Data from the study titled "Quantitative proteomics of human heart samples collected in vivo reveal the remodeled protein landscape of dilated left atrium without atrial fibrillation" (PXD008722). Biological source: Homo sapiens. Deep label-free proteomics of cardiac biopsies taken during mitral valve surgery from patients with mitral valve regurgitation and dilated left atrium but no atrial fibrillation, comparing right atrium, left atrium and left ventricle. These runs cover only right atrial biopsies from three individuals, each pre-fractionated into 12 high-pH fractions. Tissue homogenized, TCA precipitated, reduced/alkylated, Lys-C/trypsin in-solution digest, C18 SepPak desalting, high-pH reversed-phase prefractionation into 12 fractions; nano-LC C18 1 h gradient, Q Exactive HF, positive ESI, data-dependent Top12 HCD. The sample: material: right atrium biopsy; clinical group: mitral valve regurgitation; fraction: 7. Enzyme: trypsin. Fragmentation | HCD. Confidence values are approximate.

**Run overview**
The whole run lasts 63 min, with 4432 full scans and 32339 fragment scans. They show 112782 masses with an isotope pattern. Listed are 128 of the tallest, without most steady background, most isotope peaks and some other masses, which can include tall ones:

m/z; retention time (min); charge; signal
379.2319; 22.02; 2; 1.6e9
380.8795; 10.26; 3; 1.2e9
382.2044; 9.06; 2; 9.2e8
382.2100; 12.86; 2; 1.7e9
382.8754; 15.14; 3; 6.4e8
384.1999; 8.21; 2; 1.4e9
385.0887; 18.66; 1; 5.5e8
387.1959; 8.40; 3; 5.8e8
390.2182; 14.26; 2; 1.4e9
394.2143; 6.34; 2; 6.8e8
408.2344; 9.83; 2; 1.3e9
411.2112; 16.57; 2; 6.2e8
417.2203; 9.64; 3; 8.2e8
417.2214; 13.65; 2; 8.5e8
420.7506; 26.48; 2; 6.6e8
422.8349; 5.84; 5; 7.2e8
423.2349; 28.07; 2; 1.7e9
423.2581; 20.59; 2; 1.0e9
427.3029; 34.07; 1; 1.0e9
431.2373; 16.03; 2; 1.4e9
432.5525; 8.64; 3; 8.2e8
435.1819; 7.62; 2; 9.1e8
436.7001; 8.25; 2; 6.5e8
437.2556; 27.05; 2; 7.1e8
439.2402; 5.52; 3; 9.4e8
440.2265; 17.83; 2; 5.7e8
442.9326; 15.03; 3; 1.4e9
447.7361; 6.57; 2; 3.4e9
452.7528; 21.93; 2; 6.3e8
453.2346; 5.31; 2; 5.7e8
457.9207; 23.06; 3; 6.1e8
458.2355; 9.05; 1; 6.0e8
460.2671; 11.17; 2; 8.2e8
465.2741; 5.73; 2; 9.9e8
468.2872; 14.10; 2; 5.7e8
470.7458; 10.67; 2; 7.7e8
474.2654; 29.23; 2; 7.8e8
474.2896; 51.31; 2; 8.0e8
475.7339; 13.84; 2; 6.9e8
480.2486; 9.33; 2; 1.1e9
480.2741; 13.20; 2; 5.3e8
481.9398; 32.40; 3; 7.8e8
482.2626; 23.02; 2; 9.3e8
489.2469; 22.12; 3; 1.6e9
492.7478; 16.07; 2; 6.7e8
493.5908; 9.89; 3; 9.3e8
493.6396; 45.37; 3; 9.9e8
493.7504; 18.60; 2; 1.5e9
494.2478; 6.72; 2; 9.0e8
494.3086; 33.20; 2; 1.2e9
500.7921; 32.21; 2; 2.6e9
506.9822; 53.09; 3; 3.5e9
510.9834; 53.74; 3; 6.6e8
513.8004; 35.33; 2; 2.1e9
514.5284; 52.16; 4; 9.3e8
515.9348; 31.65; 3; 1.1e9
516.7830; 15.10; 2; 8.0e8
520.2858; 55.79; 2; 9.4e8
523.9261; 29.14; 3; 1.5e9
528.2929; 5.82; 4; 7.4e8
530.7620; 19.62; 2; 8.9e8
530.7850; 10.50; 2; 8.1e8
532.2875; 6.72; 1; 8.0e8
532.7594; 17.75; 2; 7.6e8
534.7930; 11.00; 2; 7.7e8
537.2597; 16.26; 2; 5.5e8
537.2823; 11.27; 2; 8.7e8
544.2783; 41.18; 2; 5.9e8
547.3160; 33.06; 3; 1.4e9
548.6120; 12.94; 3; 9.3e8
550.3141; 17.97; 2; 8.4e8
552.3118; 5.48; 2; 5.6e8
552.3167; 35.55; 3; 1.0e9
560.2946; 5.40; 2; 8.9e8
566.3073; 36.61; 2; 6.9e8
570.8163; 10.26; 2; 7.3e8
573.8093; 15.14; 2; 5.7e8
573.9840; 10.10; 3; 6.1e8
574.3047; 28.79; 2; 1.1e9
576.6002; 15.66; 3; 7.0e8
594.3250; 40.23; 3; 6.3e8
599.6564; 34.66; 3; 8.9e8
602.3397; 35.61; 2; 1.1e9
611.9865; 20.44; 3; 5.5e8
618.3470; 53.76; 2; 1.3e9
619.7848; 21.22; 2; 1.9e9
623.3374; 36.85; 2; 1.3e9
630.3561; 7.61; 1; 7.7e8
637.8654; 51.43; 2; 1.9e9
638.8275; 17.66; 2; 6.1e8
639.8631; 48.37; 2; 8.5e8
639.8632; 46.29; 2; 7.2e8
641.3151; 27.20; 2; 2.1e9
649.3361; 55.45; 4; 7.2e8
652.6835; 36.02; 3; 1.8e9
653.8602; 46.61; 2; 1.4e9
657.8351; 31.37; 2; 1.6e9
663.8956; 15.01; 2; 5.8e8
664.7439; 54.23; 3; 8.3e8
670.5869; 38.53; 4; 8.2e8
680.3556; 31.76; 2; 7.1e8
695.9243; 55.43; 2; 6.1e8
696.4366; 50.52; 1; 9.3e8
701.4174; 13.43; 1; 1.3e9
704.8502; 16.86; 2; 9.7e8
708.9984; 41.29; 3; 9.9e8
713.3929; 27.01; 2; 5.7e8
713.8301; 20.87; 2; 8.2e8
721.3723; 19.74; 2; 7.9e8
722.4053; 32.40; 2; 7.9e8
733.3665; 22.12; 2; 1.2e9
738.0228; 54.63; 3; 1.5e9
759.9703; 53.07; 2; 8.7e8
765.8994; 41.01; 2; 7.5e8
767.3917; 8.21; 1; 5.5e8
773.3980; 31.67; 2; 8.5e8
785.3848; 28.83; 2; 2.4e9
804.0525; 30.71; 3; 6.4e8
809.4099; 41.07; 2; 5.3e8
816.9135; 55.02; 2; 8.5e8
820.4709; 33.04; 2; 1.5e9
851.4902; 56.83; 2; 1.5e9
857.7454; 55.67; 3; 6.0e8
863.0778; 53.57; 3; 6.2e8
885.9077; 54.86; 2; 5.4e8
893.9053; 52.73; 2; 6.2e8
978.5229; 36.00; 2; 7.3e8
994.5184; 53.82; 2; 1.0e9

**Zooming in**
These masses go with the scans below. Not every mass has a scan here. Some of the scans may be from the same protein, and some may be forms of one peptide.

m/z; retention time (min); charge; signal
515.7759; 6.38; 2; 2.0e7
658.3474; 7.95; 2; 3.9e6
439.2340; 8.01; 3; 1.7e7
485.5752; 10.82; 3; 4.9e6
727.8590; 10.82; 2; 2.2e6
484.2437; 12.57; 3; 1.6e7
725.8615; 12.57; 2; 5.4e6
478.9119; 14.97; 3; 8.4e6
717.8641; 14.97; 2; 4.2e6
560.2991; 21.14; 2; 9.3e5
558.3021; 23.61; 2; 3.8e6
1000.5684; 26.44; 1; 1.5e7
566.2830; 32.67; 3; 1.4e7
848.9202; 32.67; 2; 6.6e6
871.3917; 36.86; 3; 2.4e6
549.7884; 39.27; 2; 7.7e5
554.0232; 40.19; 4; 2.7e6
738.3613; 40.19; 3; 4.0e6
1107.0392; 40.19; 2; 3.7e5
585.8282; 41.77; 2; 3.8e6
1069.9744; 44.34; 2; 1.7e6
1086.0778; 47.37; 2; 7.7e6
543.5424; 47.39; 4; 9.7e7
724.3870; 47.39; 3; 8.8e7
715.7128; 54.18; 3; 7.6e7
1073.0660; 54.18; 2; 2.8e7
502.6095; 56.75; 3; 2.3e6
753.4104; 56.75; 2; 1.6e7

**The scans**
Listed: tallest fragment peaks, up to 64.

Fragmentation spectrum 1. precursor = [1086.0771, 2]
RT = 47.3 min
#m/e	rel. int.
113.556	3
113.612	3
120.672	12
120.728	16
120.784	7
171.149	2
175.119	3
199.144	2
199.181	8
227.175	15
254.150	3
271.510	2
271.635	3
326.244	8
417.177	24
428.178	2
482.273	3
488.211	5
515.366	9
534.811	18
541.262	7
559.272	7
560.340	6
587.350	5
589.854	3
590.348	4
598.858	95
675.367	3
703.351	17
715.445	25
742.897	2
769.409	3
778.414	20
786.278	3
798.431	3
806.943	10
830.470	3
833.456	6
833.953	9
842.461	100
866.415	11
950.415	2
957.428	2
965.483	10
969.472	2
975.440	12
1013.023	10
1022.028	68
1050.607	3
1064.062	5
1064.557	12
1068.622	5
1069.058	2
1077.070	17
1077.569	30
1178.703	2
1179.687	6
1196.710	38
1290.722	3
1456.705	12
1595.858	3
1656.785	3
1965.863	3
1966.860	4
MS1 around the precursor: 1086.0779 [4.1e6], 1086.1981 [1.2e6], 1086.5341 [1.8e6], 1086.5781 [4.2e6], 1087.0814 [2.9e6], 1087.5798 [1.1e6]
First choice: GTITDAPGFDPLRDAEVLRK (fairly confident, 90%)
From: Annexin A11 (ANXA11, P50995)
Marked peaks:
y4 515.366
y6 715.445
y7 830.470
y10 1196.710
y10²⁺ 598.858
y14²⁺ 806.943
y15²⁺ 842.461
b6 559.272
b10 975.440
b14 1456.705
b16 1656.785
b19²⁺ 1013.023
y10-H2O 1178.703
y10-NH3 1179.687
y10-H2O²⁺ 589.854
y10-NH3²⁺ 590.348
y14-NH3 1595.858
y14-NH3²⁺ 798.431
y15-H2O²⁺ 833.456
y15-NH3²⁺ 833.953
b3-H2O 254.150
b6-H2O 541.262
b10-H2O 957.428
precursor-H2O²⁺ 1077.070
precursor-NH3²⁺ 1077.569
internal PGFD 417.177
internal DPLR 482.273

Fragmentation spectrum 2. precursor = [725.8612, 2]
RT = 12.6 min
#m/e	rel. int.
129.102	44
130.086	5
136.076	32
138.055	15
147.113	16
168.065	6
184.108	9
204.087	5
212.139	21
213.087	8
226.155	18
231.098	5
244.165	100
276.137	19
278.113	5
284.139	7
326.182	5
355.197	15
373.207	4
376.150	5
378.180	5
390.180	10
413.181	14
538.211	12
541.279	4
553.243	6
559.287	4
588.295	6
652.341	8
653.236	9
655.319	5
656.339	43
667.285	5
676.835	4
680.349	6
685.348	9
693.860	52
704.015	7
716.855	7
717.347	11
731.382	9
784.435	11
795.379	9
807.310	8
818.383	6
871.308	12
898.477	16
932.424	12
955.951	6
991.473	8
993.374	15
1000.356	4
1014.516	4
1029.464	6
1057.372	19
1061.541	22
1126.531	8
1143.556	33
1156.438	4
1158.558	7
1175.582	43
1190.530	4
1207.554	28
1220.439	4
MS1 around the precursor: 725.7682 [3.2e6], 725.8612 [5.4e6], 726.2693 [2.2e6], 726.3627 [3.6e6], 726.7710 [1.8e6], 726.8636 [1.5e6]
First choice: M(+15.99)KNYNKPWEPK (confident, 99%)
From: ATP synthase F(0) complex subunit 8 (MT-ATP8, P03928)
Marked peaks:
y1 147.113
y2 244.165
y3 373.207
y4 559.287
y5 656.339
y6 784.435
y7 898.477
y8 1061.541
y9 1175.582
y9²⁺ 588.295
y10²⁺ 652.341
b2 276.137
b3 390.180
b4 553.243
b5 667.285
b6 795.379
b9 1207.554
y1-H2O 129.102
y1-NH3 130.086
y2-H2O 226.155
y3-H2O 355.197
y4-H2O 541.279
y9-NH3 1158.558
b2-CH4SO 212.139
b3-CH4SO 326.182
b6-CH4SO 731.382
b8-CH4SO 1014.516
b9-CH4SO 1143.556
b9-NH3 1190.530
precursor-CH4SO²⁺ 693.860
precursor-H2O²⁺ 716.855
precursor-NH3²⁺ 717.347
internal NY 278.113
internal PW 284.139
internal PWE 413.181
immonium Y 136.076
Likely co-fragmented peptide: ETYGEM(+15.99)ADC(+57.02)C(+57.02)AK, charge 2, m/z 725.77; its peaks: b2 231.098, y3 378.180, y4 538.211, y5 653.236, y7 871.308, y8 1000.356, y9 1057.372, y10 1220.439

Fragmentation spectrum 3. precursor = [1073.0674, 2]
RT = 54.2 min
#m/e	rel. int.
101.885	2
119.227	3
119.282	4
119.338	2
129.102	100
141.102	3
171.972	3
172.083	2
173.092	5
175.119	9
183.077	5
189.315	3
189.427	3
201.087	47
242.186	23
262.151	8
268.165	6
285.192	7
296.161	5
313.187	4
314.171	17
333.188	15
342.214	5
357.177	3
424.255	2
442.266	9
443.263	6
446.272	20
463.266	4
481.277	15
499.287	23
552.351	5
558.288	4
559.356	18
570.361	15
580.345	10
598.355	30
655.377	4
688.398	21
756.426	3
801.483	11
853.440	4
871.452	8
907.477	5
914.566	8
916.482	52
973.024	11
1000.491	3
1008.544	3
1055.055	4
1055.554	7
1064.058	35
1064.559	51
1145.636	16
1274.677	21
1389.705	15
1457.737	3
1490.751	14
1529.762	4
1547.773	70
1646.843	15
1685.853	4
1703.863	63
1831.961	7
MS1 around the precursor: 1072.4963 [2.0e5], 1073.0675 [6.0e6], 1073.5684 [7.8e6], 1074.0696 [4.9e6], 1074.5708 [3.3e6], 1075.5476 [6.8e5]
First choice: EAIKGVGTDEAC(+57.02)LIEILASR (confident, 99%)
From: Annexin A11 (ANXA11, P50995)
Marked peaks:
y1 175.119
y2 262.151
y3 333.188
y4 446.272
y5 559.356
y6 688.398
y7 801.483
y8 914.566
y10 1145.636
y11 1274.677
y12 1389.705
y13 1490.751
y14 1547.773
y15 1646.843
y16 1703.863
y17 1831.961
y17²⁺ 916.482
y18²⁺ 973.024
y19²⁺ 1008.544
b2 201.087
b3 314.171
b4 442.266
b5 499.287
b6 598.355
b7 655.377
b8 756.426
b9 871.452
b10 1000.491
b14 1457.737
y14-H2O 1529.762
y16-H2O 1685.853
y17-H2O²⁺ 907.477
b2-H2O 183.077
b3-H2O 296.161
b4-H2O 424.255
b5-H2O 481.277
b6-H2O 580.345
b9-H2O 853.440
a2 173.092
a6 570.361
precursor-H2O²⁺ 1064.058
precursor-NH3²⁺ 1064.559
internal IK 242.186
internal KGV 285.192
internal KGVG 342.214

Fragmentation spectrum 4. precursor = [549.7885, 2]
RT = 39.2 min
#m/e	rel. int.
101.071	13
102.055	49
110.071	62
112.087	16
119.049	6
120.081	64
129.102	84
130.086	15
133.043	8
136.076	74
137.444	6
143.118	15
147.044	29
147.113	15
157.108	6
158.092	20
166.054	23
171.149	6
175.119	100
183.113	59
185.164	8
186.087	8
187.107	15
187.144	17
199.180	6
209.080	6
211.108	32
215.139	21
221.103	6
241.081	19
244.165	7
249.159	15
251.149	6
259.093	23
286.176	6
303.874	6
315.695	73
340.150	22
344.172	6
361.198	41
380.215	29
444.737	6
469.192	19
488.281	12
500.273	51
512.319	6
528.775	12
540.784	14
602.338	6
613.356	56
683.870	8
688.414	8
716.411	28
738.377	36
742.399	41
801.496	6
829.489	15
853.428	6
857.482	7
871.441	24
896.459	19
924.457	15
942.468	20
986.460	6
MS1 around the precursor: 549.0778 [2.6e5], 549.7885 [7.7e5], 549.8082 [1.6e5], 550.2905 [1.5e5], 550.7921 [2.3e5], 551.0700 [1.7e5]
First choice: (-17.03)-QVEELRWR (fairly confident, 95%)
From: Voltage-gated monoatomic cation channel TMEM109 (TMEM109, Q9BVC6)
Marked peaks:
y1 175.119
y2 361.198
y4²⁺ 315.695
y5²⁺ 380.215
y6²⁺ 444.737
b2 211.108
b3 340.150
b4 469.192
b6 738.377
b7 924.457
y1-H2O 157.108
y1-NH3 158.092
y2-NH3 344.172
y3-NH3 500.273
y4-NH3 613.356
y5-NH3 742.399
y6-NH3 871.441
a2 183.113
a7 896.459
precursor-H2O²⁺ 540.784
internal EE-H2O 241.081
internal EE 259.093
immonium Q 101.071
immonium E 102.055
immonium R-NH3 112.087

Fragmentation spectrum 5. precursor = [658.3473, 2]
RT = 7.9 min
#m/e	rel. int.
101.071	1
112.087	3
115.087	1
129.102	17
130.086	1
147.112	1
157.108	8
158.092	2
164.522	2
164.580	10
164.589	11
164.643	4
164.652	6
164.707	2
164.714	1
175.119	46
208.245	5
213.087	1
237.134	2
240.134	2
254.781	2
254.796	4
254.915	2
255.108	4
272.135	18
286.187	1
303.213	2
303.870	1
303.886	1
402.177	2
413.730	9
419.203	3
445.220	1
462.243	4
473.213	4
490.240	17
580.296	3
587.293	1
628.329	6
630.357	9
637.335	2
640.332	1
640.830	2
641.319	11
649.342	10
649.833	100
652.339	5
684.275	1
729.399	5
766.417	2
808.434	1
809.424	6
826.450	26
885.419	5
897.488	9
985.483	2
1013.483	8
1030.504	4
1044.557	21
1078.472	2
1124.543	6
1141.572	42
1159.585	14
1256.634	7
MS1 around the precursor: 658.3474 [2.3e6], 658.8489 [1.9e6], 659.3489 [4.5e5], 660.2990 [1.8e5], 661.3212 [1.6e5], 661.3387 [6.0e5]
First choice: RDFAPP(+15.99)GQQKR (leaning, 70%)
From: Voltage-gated monoatomic cation channel TMEM109 (TMEM109, Q9BVC6), if the peptide is right
Marked peaks:
y1 175.119
y2 303.213
y6 729.399
y7 826.450
y7²⁺ 413.730
y8 897.488
y9 1044.557
y10 1159.585
y10²⁺ 580.296
b2 272.135
b3 419.203
b4 490.240
b5 587.293
b8 885.419
b9 1013.483
b10 1141.572
y1-H2O 157.108
y1-NH3 158.092
y2-NH3 286.187
y7-NH3 809.424
b2-NH3 255.108
b3-NH3 402.177
b4-NH3 473.213
b10-NH3 1124.543
a4 462.243
a9 985.483
precursor-H2O²⁺ 649.342
precursor-NH3²⁺ 649.833
internal PP(+15.99)GQQK 652.339
immonium Q 101.071
immonium R-NH3 112.087

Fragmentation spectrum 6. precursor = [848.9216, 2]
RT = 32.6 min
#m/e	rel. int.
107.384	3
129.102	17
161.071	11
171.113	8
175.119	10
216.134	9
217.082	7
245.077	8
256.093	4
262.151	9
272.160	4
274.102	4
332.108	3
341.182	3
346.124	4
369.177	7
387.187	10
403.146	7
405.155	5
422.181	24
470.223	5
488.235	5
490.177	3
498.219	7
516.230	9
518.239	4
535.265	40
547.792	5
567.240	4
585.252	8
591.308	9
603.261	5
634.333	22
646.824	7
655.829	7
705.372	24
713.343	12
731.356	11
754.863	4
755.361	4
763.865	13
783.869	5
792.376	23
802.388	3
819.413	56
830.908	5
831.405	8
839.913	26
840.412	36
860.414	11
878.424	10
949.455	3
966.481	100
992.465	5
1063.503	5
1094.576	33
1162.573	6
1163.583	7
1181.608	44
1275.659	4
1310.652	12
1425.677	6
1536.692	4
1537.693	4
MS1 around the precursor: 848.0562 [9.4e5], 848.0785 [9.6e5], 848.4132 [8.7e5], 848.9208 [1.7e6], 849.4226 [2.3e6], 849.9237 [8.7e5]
First choice: LGTDESKFNAVLC(+57.02)SR (confident, 99%)
From: Annexin A11 (ANXA11, P50995)
Marked peaks:
y1 175.119
y2 262.151
y3 422.181
y4 535.265
y5 634.333
y6 705.372
y7 819.413
y8 966.481
y9 1094.576
y9²⁺ 547.792
y10 1181.608
y10²⁺ 591.308
y11 1310.652
y11²⁺ 655.829
y12 1425.677
y12²⁺ 713.343
y13²⁺ 763.865
y14²⁺ 792.376
b2 171.113
b3 272.160
b4 387.187
b5 516.230
b6 603.261
b7 731.356
b8 878.424
b9 992.465
b10 1063.503
b11 1162.573
b12 1275.659
y3-NH3 405.155
y4-NH3 518.239
y7-NH3 802.388
y8-NH3 949.455
y11-H2O²⁺ 646.824
y13-H2O²⁺ 754.863
y14-NH3²⁺ 783.869
b4-H2O 369.177
b5-H2O 498.219
b6-H2O 585.252
b8-H2O 860.414
a5 488.235
precursor-H2O²⁺ 839.913
precursor-NH3²⁺ 840.412
internal SK 216.134
internal TD 217.082
internal DE 245.077
internal GTD-H2O 256.093
internal GTD 274.102
internal DES 332.108
internal TDE 346.124
internal GTDE 403.146
y13-H2O²⁺ isotope 755.361
b11 isotope 1163.583

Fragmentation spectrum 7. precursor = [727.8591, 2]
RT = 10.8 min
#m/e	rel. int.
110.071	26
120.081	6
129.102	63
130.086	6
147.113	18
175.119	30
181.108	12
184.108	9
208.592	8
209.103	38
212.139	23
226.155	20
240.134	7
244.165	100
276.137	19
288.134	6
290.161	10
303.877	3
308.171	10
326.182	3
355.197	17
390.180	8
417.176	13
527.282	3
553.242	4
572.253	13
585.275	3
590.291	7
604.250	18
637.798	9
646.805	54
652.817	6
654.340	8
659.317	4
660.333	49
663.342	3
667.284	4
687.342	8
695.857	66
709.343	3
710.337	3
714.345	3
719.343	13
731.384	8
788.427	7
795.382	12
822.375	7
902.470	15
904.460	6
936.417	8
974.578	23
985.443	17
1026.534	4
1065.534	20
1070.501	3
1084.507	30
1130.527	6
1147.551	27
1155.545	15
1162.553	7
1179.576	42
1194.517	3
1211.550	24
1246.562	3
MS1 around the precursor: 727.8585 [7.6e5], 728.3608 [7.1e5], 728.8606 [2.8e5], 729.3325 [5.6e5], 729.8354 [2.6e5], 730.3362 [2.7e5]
Relative to scan 2, the neutral mass is about 4.00 Da heavier. Shared peaks include scan 2's b2, b3, b4, b5, b6, y1 and y2. Moved by the same mass: scan 2's b9 to 1211.550, y5 to 660.333, y6 to 788.427, y7 to 902.470, y8 to 1065.534.
First choice: M(+15.99)KNYNKPW(+3.99)EPK (fairly confident, 90%)
From: ATP synthase F(0) complex subunit 8 (MT-ATP8, P03928)
Marked peaks:
y1 147.113
y2 244.165
y5 660.333
y6 788.427
y7 902.470
y8 1065.534
y9 1179.576
y9²⁺ 590.291
y10²⁺ 654.340
b2 276.137
b3 390.180
b4 553.242
b5 667.284
b6 795.382
b9 1211.550
y1-H2O 129.102
y1-NH3 130.086
y2-H2O 226.155
y3-H2O 355.197
y9-NH3 1162.553
b2-CH4SO 212.139
b3-CH4SO 326.182
b6-CH4SO 731.384
b9-CH4SO 1147.551
b9-NH3 1194.517
precursor-CH4SO²⁺ 695.857
precursor-NH3²⁺ 719.343
internal PW(+3.99)E 417.176

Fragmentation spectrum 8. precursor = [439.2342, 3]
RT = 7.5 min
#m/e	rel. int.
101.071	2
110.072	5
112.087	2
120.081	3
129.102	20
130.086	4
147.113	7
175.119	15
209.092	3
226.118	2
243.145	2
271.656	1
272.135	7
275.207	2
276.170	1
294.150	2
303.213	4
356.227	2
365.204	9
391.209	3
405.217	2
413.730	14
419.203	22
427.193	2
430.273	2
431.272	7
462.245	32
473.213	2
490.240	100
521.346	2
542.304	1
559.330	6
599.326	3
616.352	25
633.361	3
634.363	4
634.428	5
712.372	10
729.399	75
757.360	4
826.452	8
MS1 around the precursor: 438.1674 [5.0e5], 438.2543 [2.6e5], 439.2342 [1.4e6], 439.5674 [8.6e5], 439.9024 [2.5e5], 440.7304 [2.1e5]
First choice: RDFAPP(+15.99)GQQKR (fairly confident, 90%)
From: Voltage-gated monoatomic cation channel TMEM109 (TMEM109, Q9BVC6)
Marked peaks:
y1 175.119
y2 303.213
y3 431.272
y4 559.330
y5 616.352
y6 729.399
y6²⁺ 365.204
y7 826.452
y7²⁺ 413.730
b2 272.135
b3 419.203
b4 490.240
b5²⁺ 294.150
b7 757.360
y4-NH3 542.304
y4-NH3²⁺ 271.656
y5-NH3 599.326
y6-NH3 712.372
y7-NH3²⁺ 405.217
b4-NH3 473.213
a3 391.209
a4 462.245
internal P(+15.99)GQQ 427.193
immonium Q 101.071
immonium R-NH3 112.087
immonium F 120.081

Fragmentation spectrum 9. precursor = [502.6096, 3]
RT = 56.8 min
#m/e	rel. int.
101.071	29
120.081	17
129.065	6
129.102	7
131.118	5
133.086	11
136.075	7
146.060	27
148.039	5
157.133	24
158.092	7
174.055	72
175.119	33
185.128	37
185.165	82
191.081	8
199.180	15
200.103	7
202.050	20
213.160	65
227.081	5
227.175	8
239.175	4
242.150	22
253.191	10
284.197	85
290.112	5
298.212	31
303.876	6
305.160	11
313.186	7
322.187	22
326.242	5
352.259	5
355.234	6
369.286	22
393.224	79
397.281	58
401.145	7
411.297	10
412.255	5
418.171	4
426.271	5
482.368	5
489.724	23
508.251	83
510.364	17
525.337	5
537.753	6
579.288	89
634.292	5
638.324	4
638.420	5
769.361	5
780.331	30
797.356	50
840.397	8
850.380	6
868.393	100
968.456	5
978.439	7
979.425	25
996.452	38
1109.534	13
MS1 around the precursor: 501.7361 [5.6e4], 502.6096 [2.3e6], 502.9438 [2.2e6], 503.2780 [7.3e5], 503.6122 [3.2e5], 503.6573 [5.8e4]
First choice: VLALIQAW(+31.99)ADAFR (fairly confident, 90%)
From: Isoform 5 of TOM1-like protein 2 (TOM1L2, Q6ZVM7-5) (or a close relative)
Marked peaks:
y1 175.119
y2 322.187
y3 393.224
y4 508.251
y5 579.288
y6 797.356
y7 868.393
y8 996.452
y9 1109.534
b2 213.160
b3 284.197
b4 397.281
b5 510.364
b6 638.420
y1-NH3 158.092
y2-NH3 305.160
y6-NH3 780.331
y7-H2O 850.380
y8-H2O 978.439
y8-NH3 979.425
y8-H2O²⁺ 489.724
y11-H2O²⁺ 638.324
a2 185.165
a4 369.286
a5 482.368
internal LA-CO 157.133
internal LA 185.128
internal LI-CO 199.180
internal QA 200.103
internal LI 227.175
internal IQ 242.150
internal AW(+31.99) 290.112
internal LAL 298.212
internal IQA 313.186
internal LIQ 355.234
internal LALI 411.297
internal QAW(+31.99) 418.171
internal ALIQ 426.271
immonium Q 101.071
immonium F 120.081

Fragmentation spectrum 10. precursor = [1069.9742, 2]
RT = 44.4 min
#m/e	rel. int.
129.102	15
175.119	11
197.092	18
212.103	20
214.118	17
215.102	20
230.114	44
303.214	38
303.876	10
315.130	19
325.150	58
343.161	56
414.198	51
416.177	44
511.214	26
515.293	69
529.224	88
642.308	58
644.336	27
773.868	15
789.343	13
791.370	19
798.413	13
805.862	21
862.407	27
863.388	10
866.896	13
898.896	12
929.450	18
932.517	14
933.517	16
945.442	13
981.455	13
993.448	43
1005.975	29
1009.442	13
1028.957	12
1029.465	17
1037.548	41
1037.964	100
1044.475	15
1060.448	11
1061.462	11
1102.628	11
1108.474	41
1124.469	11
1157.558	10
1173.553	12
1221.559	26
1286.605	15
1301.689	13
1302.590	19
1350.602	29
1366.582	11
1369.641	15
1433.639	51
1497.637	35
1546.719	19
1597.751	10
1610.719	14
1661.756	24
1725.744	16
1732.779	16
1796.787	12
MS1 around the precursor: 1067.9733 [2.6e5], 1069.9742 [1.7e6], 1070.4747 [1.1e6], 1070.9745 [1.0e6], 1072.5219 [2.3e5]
First choice: (+42.01)-ATQADLM(+15.99)ELDMAM(+15.99)EPDRK (confident, 99%)
From: Catenin beta-1 (CTNNB1, P35222)
Marked peaks:
y2 303.214
y4 515.293
y5 644.336
y6 791.370
y7 862.407
y8 993.448
y9 1108.474
y10 1221.559
y11 1350.602
y12 1497.637
y13 1610.719
y13²⁺ 805.862
y14 1725.744
y15 1796.787
y15²⁺ 898.896
b2 215.102
b3 343.161
b4 414.198
b5 529.224
b6 642.308
b7 789.343
y1-H2O 129.102
y7-CH4SO 798.413
y8-CH4SO 929.450
y9-CH4SO 1044.475
y10-CH4SO 1157.558
y11-CH4SO 1286.605
y12-CH4SO 1433.639
y13-CH4SO 1546.719
y13-CH4SO²⁺ 773.868
y14-CH4SO 1661.756
y15-CH4SO 1732.779
y15-CH4SO²⁺ 866.896
b2-H2O 197.092
b3-H2O 325.150
b5-H2O 511.214
precursor-NH3²⁺ 1061.462
internal TQ-H2O 212.103
internal TQ 230.114
internal QAD 315.130
internal TQAD 416.177

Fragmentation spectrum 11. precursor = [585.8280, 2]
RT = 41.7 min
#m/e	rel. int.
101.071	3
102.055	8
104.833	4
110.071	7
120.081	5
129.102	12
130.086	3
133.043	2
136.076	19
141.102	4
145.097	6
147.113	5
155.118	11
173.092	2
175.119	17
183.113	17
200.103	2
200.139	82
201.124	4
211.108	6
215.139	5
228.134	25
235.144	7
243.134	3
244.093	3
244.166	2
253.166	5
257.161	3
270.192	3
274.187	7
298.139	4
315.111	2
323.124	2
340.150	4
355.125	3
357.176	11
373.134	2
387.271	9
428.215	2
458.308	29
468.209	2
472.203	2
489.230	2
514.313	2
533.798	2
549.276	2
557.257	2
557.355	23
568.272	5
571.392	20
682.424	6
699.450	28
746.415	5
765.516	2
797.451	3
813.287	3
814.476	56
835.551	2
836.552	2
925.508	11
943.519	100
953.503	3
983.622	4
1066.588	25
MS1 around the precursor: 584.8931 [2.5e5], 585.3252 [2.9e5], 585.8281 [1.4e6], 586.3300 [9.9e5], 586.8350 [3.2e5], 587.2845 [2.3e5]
First choice: NLEDQIALVR (confident, 99%)
From: Syncoilin (SYNC, Q9H7C4)
Marked peaks:
y1 175.119
y2 274.187
y3 387.271
y4 458.308
y5 571.392
y6 699.450
y7 814.476
y8 943.519
b2 228.134
b3 357.176
b4 472.203
y2-NH3 257.161
y6-NH3 682.424
y7-NH3 797.451
y8-H2O 925.508
b2-NH3 211.108
b3-NH3 340.150
a2 200.139
internal LE-CO 215.139
internal LE 243.134
internal DQ 244.093
internal EDQ-H2O 355.125
internal EDQ 373.134
internal DQIA 428.215
immonium Q 101.071
immonium E 102.055

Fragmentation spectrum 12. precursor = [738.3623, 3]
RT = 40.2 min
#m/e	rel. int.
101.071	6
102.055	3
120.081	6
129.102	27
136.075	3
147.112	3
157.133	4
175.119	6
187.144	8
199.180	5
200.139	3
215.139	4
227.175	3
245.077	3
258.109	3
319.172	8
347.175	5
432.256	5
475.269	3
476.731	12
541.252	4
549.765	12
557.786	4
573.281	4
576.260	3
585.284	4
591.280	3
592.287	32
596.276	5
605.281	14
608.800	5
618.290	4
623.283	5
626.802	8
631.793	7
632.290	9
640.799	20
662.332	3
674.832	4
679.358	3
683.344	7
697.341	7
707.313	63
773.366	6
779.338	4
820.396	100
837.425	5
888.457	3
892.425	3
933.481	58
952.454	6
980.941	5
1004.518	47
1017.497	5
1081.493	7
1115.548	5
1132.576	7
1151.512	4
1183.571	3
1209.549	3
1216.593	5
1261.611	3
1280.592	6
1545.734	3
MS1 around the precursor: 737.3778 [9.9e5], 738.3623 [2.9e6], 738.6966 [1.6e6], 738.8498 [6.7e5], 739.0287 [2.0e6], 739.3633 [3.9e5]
First choice: KAM(+15.99)KGFGTDEQAIIDC(+57.02)LGSR (confident, 99%)
From: Annexin A11 (ANXA11, P50995)
Marked peaks:
y1 175.119
y3 319.172
y4 432.256
y5 592.287
y6 707.313
y7 820.396
y8 933.481
y9 1004.518
y10 1132.576
y11 1261.611
b2 200.139
b3 347.175
b4 475.269
b6 679.358
b8 837.425
b9 952.454
b9²⁺ 476.731
b10 1081.493
b10²⁺ 541.252
b11 1209.549
b11²⁺ 605.281
b12 1280.592
b12²⁺ 640.799
b13²⁺ 697.341
y10-NH3 1115.548
y10-H2O²⁺ 557.786
b6-NH3 662.332
b9-CH4SO 888.457
b10-CH4SO 1017.497
b11-H2O²⁺ 596.276
b12-CH4SO 1216.593
b12-H2O²⁺ 631.793
b12-NH3²⁺ 632.290
internal II-CO 199.180
internal II 227.175
internal DE 245.077
internal EQ 258.109
immonium Q 101.071
immonium E 102.055
immonium F 120.081

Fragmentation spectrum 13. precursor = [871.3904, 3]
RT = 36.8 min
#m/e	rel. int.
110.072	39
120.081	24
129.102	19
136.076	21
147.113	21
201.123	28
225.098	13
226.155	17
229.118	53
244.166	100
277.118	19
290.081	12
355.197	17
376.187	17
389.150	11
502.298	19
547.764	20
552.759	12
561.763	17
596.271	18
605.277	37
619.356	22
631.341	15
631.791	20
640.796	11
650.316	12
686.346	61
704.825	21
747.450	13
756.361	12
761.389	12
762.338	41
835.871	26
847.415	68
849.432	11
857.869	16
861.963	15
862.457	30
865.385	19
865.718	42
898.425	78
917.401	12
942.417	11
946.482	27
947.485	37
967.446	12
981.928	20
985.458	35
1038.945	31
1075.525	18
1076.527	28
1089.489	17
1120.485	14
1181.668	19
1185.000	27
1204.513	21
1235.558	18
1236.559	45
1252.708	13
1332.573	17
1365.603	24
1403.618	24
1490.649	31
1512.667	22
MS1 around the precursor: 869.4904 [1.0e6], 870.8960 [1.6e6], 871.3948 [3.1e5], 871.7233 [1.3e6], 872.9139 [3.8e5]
First choice: TRDEALPDSHSAQDFYENYEPK (confident, 99%)
From: Phosphorylase b kinase gamma catalytic chain, skeletal muscle/heart isoform (PHKG1, Q16816)
Marked peaks:
y1 147.113
y2 244.166
y5 650.316
y7 942.417
y8 1089.489
y9 1204.513
y10 1332.573
y11 1403.618
y12 1490.649
y14²⁺ 857.869
b6 686.346
b8 898.425
b9 985.458
b10²⁺ 561.763
b11²⁺ 605.277
b12²⁺ 640.796
b13²⁺ 704.825
b14²⁺ 762.338
b15²⁺ 835.871
b16²⁺ 917.401
b17²⁺ 981.928
b18²⁺ 1038.945
b19²⁺ 1120.485
b20²⁺ 1185.000
y1-H2O 129.102
y2-H2O 226.155
y3-H2O 355.197
b9-H2O 967.446
b10-H2O²⁺ 552.759
b11-H2O²⁺ 596.271
b12-H2O²⁺ 631.791
precursor-H2O³⁺ 865.385
precursor-NH3³⁺ 865.718
internal SH 225.098
immonium H 110.072
immonium F 120.081
immonium Y 136.076
Likely co-fragmented peptide: VEFEC(+57.02)EVSEEGAQVK, charge 2, m/z 870.40; its peaks: b2 229.118, b3 376.187, y5 502.298, y6 631.341, y8 847.415, y9 946.482, y10 1075.525, y11 1235.558

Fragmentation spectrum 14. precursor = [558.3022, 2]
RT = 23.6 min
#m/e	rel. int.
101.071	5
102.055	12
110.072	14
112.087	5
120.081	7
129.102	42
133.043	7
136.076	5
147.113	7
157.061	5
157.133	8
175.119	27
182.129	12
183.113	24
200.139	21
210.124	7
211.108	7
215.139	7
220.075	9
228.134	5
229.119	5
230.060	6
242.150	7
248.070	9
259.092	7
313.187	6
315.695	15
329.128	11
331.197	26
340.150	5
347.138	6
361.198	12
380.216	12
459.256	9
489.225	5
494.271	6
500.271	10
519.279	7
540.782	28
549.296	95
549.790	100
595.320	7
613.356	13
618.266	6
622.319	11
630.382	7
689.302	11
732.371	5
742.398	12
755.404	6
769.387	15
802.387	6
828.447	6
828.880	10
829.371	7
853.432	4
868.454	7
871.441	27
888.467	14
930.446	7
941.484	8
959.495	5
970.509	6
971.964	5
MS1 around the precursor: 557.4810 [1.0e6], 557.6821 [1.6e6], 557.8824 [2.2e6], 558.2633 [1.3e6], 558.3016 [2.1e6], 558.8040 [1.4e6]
Compared with scan 4, this peptide measures about 17.03 Da heavier. The peaks in common include that scan's y1, y2, y4²⁺ and y5²⁺. Moved by the same mass: that scan's b2 to 228.134, b6 to 755.404, b7 to 941.484.
First choice: QVEELRWR (confident, 99%)
From: Voltage-gated monoatomic cation channel TMEM109 (TMEM109, Q9BVC6)
Marked peaks:
y1 175.119
y2 361.198
y4 630.382
y4²⁺ 315.695
y5²⁺ 380.216
y6 888.467
y7²⁺ 494.271
b2 228.134
b6 755.404
b7 941.484
y3-NH3 500.271
y4-NH3 613.356
y5-NH3 742.398
y6-NH3 871.441
y7-NH3 970.509
b2-H2O 210.124
b2-NH3 211.108
b3-NH3 340.150
a1 101.071
a2 200.139
precursor-H2O²⁺ 549.296
precursor-NH3²⁺ 549.790
internal VE 229.119
internal EE 259.092
immonium E 102.055
immonium R-NH3 112.087

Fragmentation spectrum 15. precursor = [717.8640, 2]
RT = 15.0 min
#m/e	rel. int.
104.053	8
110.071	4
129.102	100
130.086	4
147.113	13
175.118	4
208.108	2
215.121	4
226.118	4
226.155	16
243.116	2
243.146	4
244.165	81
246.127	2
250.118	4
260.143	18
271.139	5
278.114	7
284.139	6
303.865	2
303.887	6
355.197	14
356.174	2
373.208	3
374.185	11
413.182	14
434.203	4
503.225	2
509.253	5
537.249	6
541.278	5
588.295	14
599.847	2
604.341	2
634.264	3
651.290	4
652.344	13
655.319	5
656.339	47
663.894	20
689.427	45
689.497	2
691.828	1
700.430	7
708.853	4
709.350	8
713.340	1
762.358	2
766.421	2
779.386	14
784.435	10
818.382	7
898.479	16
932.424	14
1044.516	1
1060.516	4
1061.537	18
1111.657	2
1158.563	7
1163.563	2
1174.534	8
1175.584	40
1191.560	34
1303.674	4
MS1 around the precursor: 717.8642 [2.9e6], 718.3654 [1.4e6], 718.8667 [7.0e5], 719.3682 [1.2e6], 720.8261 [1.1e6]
Against scan 2, this peptide measures about 15.99 Da lighter. Shared peaks include scan 2's y3, y5, y6, y7, y8, y9, y9²⁺ and y10²⁺. Moved by the same mass: scan 2's b2 to 260.143, b3 to 374.185, b4 to 537.249, b5 to 651.290, b6 to 779.386.
First choice: MKNYNKPWEPK (confident, 99%)
From: ATP synthase F(0) complex subunit 8 (MT-ATP8, P03928)
Marked peaks:
y1 147.113
y2 244.165
y3 373.208
y5 656.339
y6 784.435
y7 898.479
y8 1061.537
y9 1175.584
y9²⁺ 588.295
y10 1303.674
y10²⁺ 652.344
b2 260.143
b3 374.185
b4 537.249
b5 651.290
b6 779.386
b9 1191.560
y1-H2O 129.102
y1-NH3 130.086
y2-H2O 226.155
y3-H2O 355.197
y4-H2O 541.278
y6-H2O 766.421
y9-NH3 1158.563
b2-NH3 243.116
b3-H2O 356.174
b5-NH3 634.264
b6-NH3 762.358
b8-H2O 1044.516
b9-NH3 1174.534
a4 509.253
a9 1163.563
precursor-H2O²⁺ 708.853
precursor-NH3²⁺ 709.350
internal KN 243.146
internal NY-CO 250.118
internal NY 278.114
internal PW 284.139
internal PWE 413.182
immonium M 104.053

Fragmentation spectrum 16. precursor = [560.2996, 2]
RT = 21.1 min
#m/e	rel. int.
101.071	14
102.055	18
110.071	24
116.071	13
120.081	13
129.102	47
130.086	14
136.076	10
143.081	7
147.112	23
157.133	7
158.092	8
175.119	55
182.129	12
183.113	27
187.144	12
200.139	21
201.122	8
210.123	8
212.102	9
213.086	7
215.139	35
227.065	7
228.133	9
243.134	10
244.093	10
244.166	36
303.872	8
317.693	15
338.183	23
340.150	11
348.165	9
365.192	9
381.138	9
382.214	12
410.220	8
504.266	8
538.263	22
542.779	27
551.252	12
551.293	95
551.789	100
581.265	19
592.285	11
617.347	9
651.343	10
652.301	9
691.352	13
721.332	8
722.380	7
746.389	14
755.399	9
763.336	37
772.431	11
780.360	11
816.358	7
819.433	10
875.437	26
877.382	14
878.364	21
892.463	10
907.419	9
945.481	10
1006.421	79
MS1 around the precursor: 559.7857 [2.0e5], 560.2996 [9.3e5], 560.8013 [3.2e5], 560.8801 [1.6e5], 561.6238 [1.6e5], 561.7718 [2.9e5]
Relative to scan 14, the neutral mass is about 3.99 Da heavier. Recurring here: that scan's b2, b6 and y1. Moved by the same mass, divided by the ion's charge: scan 14's b7 to 945.481, y2 to 365.192, y4²⁺ to 317.693, y5²⁺ to 382.214, y6 to 892.463.
First choice: QVEELRW(+3.99)R (fairly confident, 90%)
From: Voltage-gated monoatomic cation channel TMEM109 (TMEM109, Q9BVC6)
Marked peaks:
y1 175.119
y2 365.192
y4²⁺ 317.693
y5²⁺ 382.214
y6 892.463
b2 228.133
b6 755.399
b7 945.481
y1-NH3 158.092
y2-NH3 348.165
y3-NH3 504.266
y4-NH3 617.347
y5-NH3 746.389
y6-NH3 875.437
b2-H2O 210.123
b3-NH3 340.150
a1 101.071
a2 200.139
precursor-H2O²⁺ 551.293
precursor-NH3²⁺ 551.789
immonium E 102.055

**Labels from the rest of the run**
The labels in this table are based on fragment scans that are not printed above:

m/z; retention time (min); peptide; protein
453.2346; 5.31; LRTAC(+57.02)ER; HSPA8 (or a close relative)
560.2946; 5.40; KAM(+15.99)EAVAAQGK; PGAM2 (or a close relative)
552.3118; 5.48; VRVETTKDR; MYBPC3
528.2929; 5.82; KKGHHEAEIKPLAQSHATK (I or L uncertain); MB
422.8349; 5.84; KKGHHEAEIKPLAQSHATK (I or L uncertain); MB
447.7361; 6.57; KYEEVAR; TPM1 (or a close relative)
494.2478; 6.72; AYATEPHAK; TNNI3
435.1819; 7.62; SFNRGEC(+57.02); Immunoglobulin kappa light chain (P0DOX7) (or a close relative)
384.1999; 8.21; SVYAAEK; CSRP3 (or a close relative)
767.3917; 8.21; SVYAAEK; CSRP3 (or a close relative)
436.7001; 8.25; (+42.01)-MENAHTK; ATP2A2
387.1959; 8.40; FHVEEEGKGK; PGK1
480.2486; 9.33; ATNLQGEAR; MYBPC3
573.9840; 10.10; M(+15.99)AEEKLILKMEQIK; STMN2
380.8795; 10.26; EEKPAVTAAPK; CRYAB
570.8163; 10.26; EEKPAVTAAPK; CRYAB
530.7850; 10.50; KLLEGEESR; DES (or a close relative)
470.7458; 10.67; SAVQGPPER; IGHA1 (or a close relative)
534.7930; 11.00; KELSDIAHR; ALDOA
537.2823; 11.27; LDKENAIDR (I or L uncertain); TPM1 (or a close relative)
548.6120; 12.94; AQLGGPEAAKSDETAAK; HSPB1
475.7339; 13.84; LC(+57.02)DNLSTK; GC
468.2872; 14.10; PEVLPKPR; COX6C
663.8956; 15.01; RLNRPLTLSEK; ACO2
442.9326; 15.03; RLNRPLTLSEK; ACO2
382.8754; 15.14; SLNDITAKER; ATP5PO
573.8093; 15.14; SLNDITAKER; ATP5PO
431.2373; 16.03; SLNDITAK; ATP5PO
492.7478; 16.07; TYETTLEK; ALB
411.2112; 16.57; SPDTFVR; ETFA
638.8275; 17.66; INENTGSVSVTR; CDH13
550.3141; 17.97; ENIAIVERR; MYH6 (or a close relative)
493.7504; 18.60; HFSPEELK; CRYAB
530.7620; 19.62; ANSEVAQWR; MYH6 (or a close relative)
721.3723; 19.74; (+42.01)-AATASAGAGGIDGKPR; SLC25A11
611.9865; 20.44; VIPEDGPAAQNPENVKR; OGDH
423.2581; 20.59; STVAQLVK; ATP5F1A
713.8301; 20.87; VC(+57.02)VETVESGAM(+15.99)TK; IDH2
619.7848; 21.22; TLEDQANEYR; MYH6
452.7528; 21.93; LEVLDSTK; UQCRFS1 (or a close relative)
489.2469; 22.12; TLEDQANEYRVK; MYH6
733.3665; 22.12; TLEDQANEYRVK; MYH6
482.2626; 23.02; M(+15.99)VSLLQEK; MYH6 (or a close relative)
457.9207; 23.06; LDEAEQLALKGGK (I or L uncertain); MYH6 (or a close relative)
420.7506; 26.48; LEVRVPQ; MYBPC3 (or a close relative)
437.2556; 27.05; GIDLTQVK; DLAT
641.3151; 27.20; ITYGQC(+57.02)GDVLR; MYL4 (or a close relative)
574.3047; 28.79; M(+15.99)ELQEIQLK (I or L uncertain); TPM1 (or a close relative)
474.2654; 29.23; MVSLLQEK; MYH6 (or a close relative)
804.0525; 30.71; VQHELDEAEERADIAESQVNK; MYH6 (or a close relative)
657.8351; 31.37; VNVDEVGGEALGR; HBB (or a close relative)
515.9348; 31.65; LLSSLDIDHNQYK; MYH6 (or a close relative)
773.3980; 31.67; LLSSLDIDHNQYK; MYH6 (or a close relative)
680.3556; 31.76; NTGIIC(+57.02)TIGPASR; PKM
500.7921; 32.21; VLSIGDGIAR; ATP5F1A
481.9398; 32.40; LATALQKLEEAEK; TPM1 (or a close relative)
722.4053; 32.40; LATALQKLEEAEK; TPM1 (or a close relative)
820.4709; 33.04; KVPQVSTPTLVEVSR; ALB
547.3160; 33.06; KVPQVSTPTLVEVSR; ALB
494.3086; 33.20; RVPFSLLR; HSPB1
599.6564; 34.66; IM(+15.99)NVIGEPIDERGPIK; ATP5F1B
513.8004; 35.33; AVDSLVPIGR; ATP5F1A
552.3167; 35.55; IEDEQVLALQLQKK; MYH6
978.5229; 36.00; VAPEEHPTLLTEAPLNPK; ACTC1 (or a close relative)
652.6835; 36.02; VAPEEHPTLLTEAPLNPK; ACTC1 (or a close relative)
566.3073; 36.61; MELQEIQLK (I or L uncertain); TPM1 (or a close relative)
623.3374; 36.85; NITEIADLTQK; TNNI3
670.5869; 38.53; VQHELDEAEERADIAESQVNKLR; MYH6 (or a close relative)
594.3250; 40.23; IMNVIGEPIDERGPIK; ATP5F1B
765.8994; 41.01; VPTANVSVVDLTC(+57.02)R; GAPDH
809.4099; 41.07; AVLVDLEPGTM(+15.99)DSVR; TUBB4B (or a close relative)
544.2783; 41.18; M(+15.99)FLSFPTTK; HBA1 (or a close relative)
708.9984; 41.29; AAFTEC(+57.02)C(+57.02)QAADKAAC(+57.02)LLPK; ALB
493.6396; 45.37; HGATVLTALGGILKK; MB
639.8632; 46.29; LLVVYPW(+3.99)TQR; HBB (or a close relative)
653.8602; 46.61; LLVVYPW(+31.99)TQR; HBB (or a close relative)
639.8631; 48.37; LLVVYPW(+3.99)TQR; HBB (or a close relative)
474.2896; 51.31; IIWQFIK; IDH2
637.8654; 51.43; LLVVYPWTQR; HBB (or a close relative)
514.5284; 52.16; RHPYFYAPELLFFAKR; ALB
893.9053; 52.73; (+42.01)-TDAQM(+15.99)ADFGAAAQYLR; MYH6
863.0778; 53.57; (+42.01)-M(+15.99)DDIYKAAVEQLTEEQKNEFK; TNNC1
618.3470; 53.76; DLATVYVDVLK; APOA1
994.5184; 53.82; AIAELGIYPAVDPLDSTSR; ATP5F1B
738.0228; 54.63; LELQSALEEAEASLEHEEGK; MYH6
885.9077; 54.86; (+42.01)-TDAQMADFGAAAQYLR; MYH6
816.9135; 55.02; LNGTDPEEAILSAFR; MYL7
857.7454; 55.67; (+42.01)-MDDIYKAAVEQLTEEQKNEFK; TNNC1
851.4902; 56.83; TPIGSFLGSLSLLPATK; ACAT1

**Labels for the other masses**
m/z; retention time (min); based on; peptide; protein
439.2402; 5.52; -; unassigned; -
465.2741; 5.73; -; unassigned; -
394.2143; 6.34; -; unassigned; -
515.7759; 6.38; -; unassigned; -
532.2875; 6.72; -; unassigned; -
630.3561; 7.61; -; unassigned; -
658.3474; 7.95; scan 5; RDFAPP(+15.99)GQQKR (uncertain); TMEM109, if the peptide is right
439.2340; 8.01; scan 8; RDFAPP(+15.99)GQQKR; TMEM109
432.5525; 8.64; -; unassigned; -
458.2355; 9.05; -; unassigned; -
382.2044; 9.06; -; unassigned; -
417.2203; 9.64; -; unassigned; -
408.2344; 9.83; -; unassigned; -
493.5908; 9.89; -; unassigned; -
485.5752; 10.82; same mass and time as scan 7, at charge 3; M(+15.99)KNYNKPW(+3.99)EPK; MT-ATP8
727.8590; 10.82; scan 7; M(+15.99)KNYNKPW(+3.99)EPK; MT-ATP8
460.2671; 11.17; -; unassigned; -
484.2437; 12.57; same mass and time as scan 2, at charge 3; M(+15.99)KNYNKPWEPK; MT-ATP8
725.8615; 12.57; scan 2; M(+15.99)KNYNKPWEPK; MT-ATP8
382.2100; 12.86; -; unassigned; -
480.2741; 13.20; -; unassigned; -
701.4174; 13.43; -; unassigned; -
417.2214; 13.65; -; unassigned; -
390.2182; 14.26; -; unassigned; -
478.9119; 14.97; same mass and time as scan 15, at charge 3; MKNYNKPWEPK; MT-ATP8
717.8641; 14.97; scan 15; MKNYNKPWEPK; MT-ATP8
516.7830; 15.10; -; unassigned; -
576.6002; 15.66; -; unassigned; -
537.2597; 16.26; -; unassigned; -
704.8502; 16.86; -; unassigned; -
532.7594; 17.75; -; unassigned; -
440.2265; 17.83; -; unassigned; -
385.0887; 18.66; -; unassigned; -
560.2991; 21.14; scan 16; QVEELRW(+3.99)R; TMEM109
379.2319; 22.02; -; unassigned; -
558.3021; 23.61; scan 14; QVEELRWR; TMEM109
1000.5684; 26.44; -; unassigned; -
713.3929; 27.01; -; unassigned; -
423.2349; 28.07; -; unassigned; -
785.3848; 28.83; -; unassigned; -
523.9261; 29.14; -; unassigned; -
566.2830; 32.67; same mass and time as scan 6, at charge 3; LGTDESKFNAVLC(+57.02)SR; ANXA11
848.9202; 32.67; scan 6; LGTDESKFNAVLC(+57.02)SR; ANXA11
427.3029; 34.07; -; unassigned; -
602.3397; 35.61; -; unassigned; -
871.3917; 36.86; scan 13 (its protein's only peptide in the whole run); TRDEALPDSHSAQDFYENYEPK; PHKG1 (rests on one peptide)
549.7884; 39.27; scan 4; (-17.03)-QVEELRWR; TMEM109
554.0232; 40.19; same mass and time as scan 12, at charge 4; KAM(+15.99)KGFGTDEQAIIDC(+57.02)LGSR; ANXA11
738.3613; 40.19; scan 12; KAM(+15.99)KGFGTDEQAIIDC(+57.02)LGSR; ANXA11
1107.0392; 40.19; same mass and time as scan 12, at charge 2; KAM(+15.99)KGFGTDEQAIIDC(+57.02)LGSR; ANXA11
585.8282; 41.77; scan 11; NLEDQIALVR; SYNC
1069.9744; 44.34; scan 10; (+42.01)-ATQADLM(+15.99)ELDMAM(+15.99)EPDRK; CTNNB1
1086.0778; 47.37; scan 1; GTITDAPGFDPLRDAEVLRK; ANXA11
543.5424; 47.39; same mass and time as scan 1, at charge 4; GTITDAPGFDPLRDAEVLRK; ANXA11
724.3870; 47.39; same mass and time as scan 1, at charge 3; GTITDAPGFDPLRDAEVLRK; ANXA11
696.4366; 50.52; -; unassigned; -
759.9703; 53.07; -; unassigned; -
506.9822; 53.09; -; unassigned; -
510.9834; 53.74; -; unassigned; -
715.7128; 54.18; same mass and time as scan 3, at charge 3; EAIKGVGTDEAC(+57.02)LIEILASR; ANXA11
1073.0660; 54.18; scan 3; EAIKGVGTDEAC(+57.02)LIEILASR; ANXA11
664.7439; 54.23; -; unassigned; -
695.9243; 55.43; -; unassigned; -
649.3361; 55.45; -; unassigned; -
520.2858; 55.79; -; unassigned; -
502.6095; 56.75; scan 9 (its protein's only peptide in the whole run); VLALIQAW(+31.99)ADAFR; TOM1L2 (or a close relative) (rests on one peptide)
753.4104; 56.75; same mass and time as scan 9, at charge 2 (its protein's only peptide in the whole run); VLALIQAW(+31.99)ADAFR; TOM1L2 (or a close relative) (rests on one peptide)

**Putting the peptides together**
- Scans 1, 3, 6 and 12: 4 peptides of Annexin A11 (ANXA11, P50995). These scans cover residues 192-230, 283-302 and 372-386 of its 505 residues.
- Scans 4, 8, 14 and 16: 2 peptides of Voltage-gated monoatomic cation channel TMEM109 (TMEM109, Q9BVC6). These scans cover residues 37-47 and 222-229 of its 243 residues. Scan 5 may belong here too.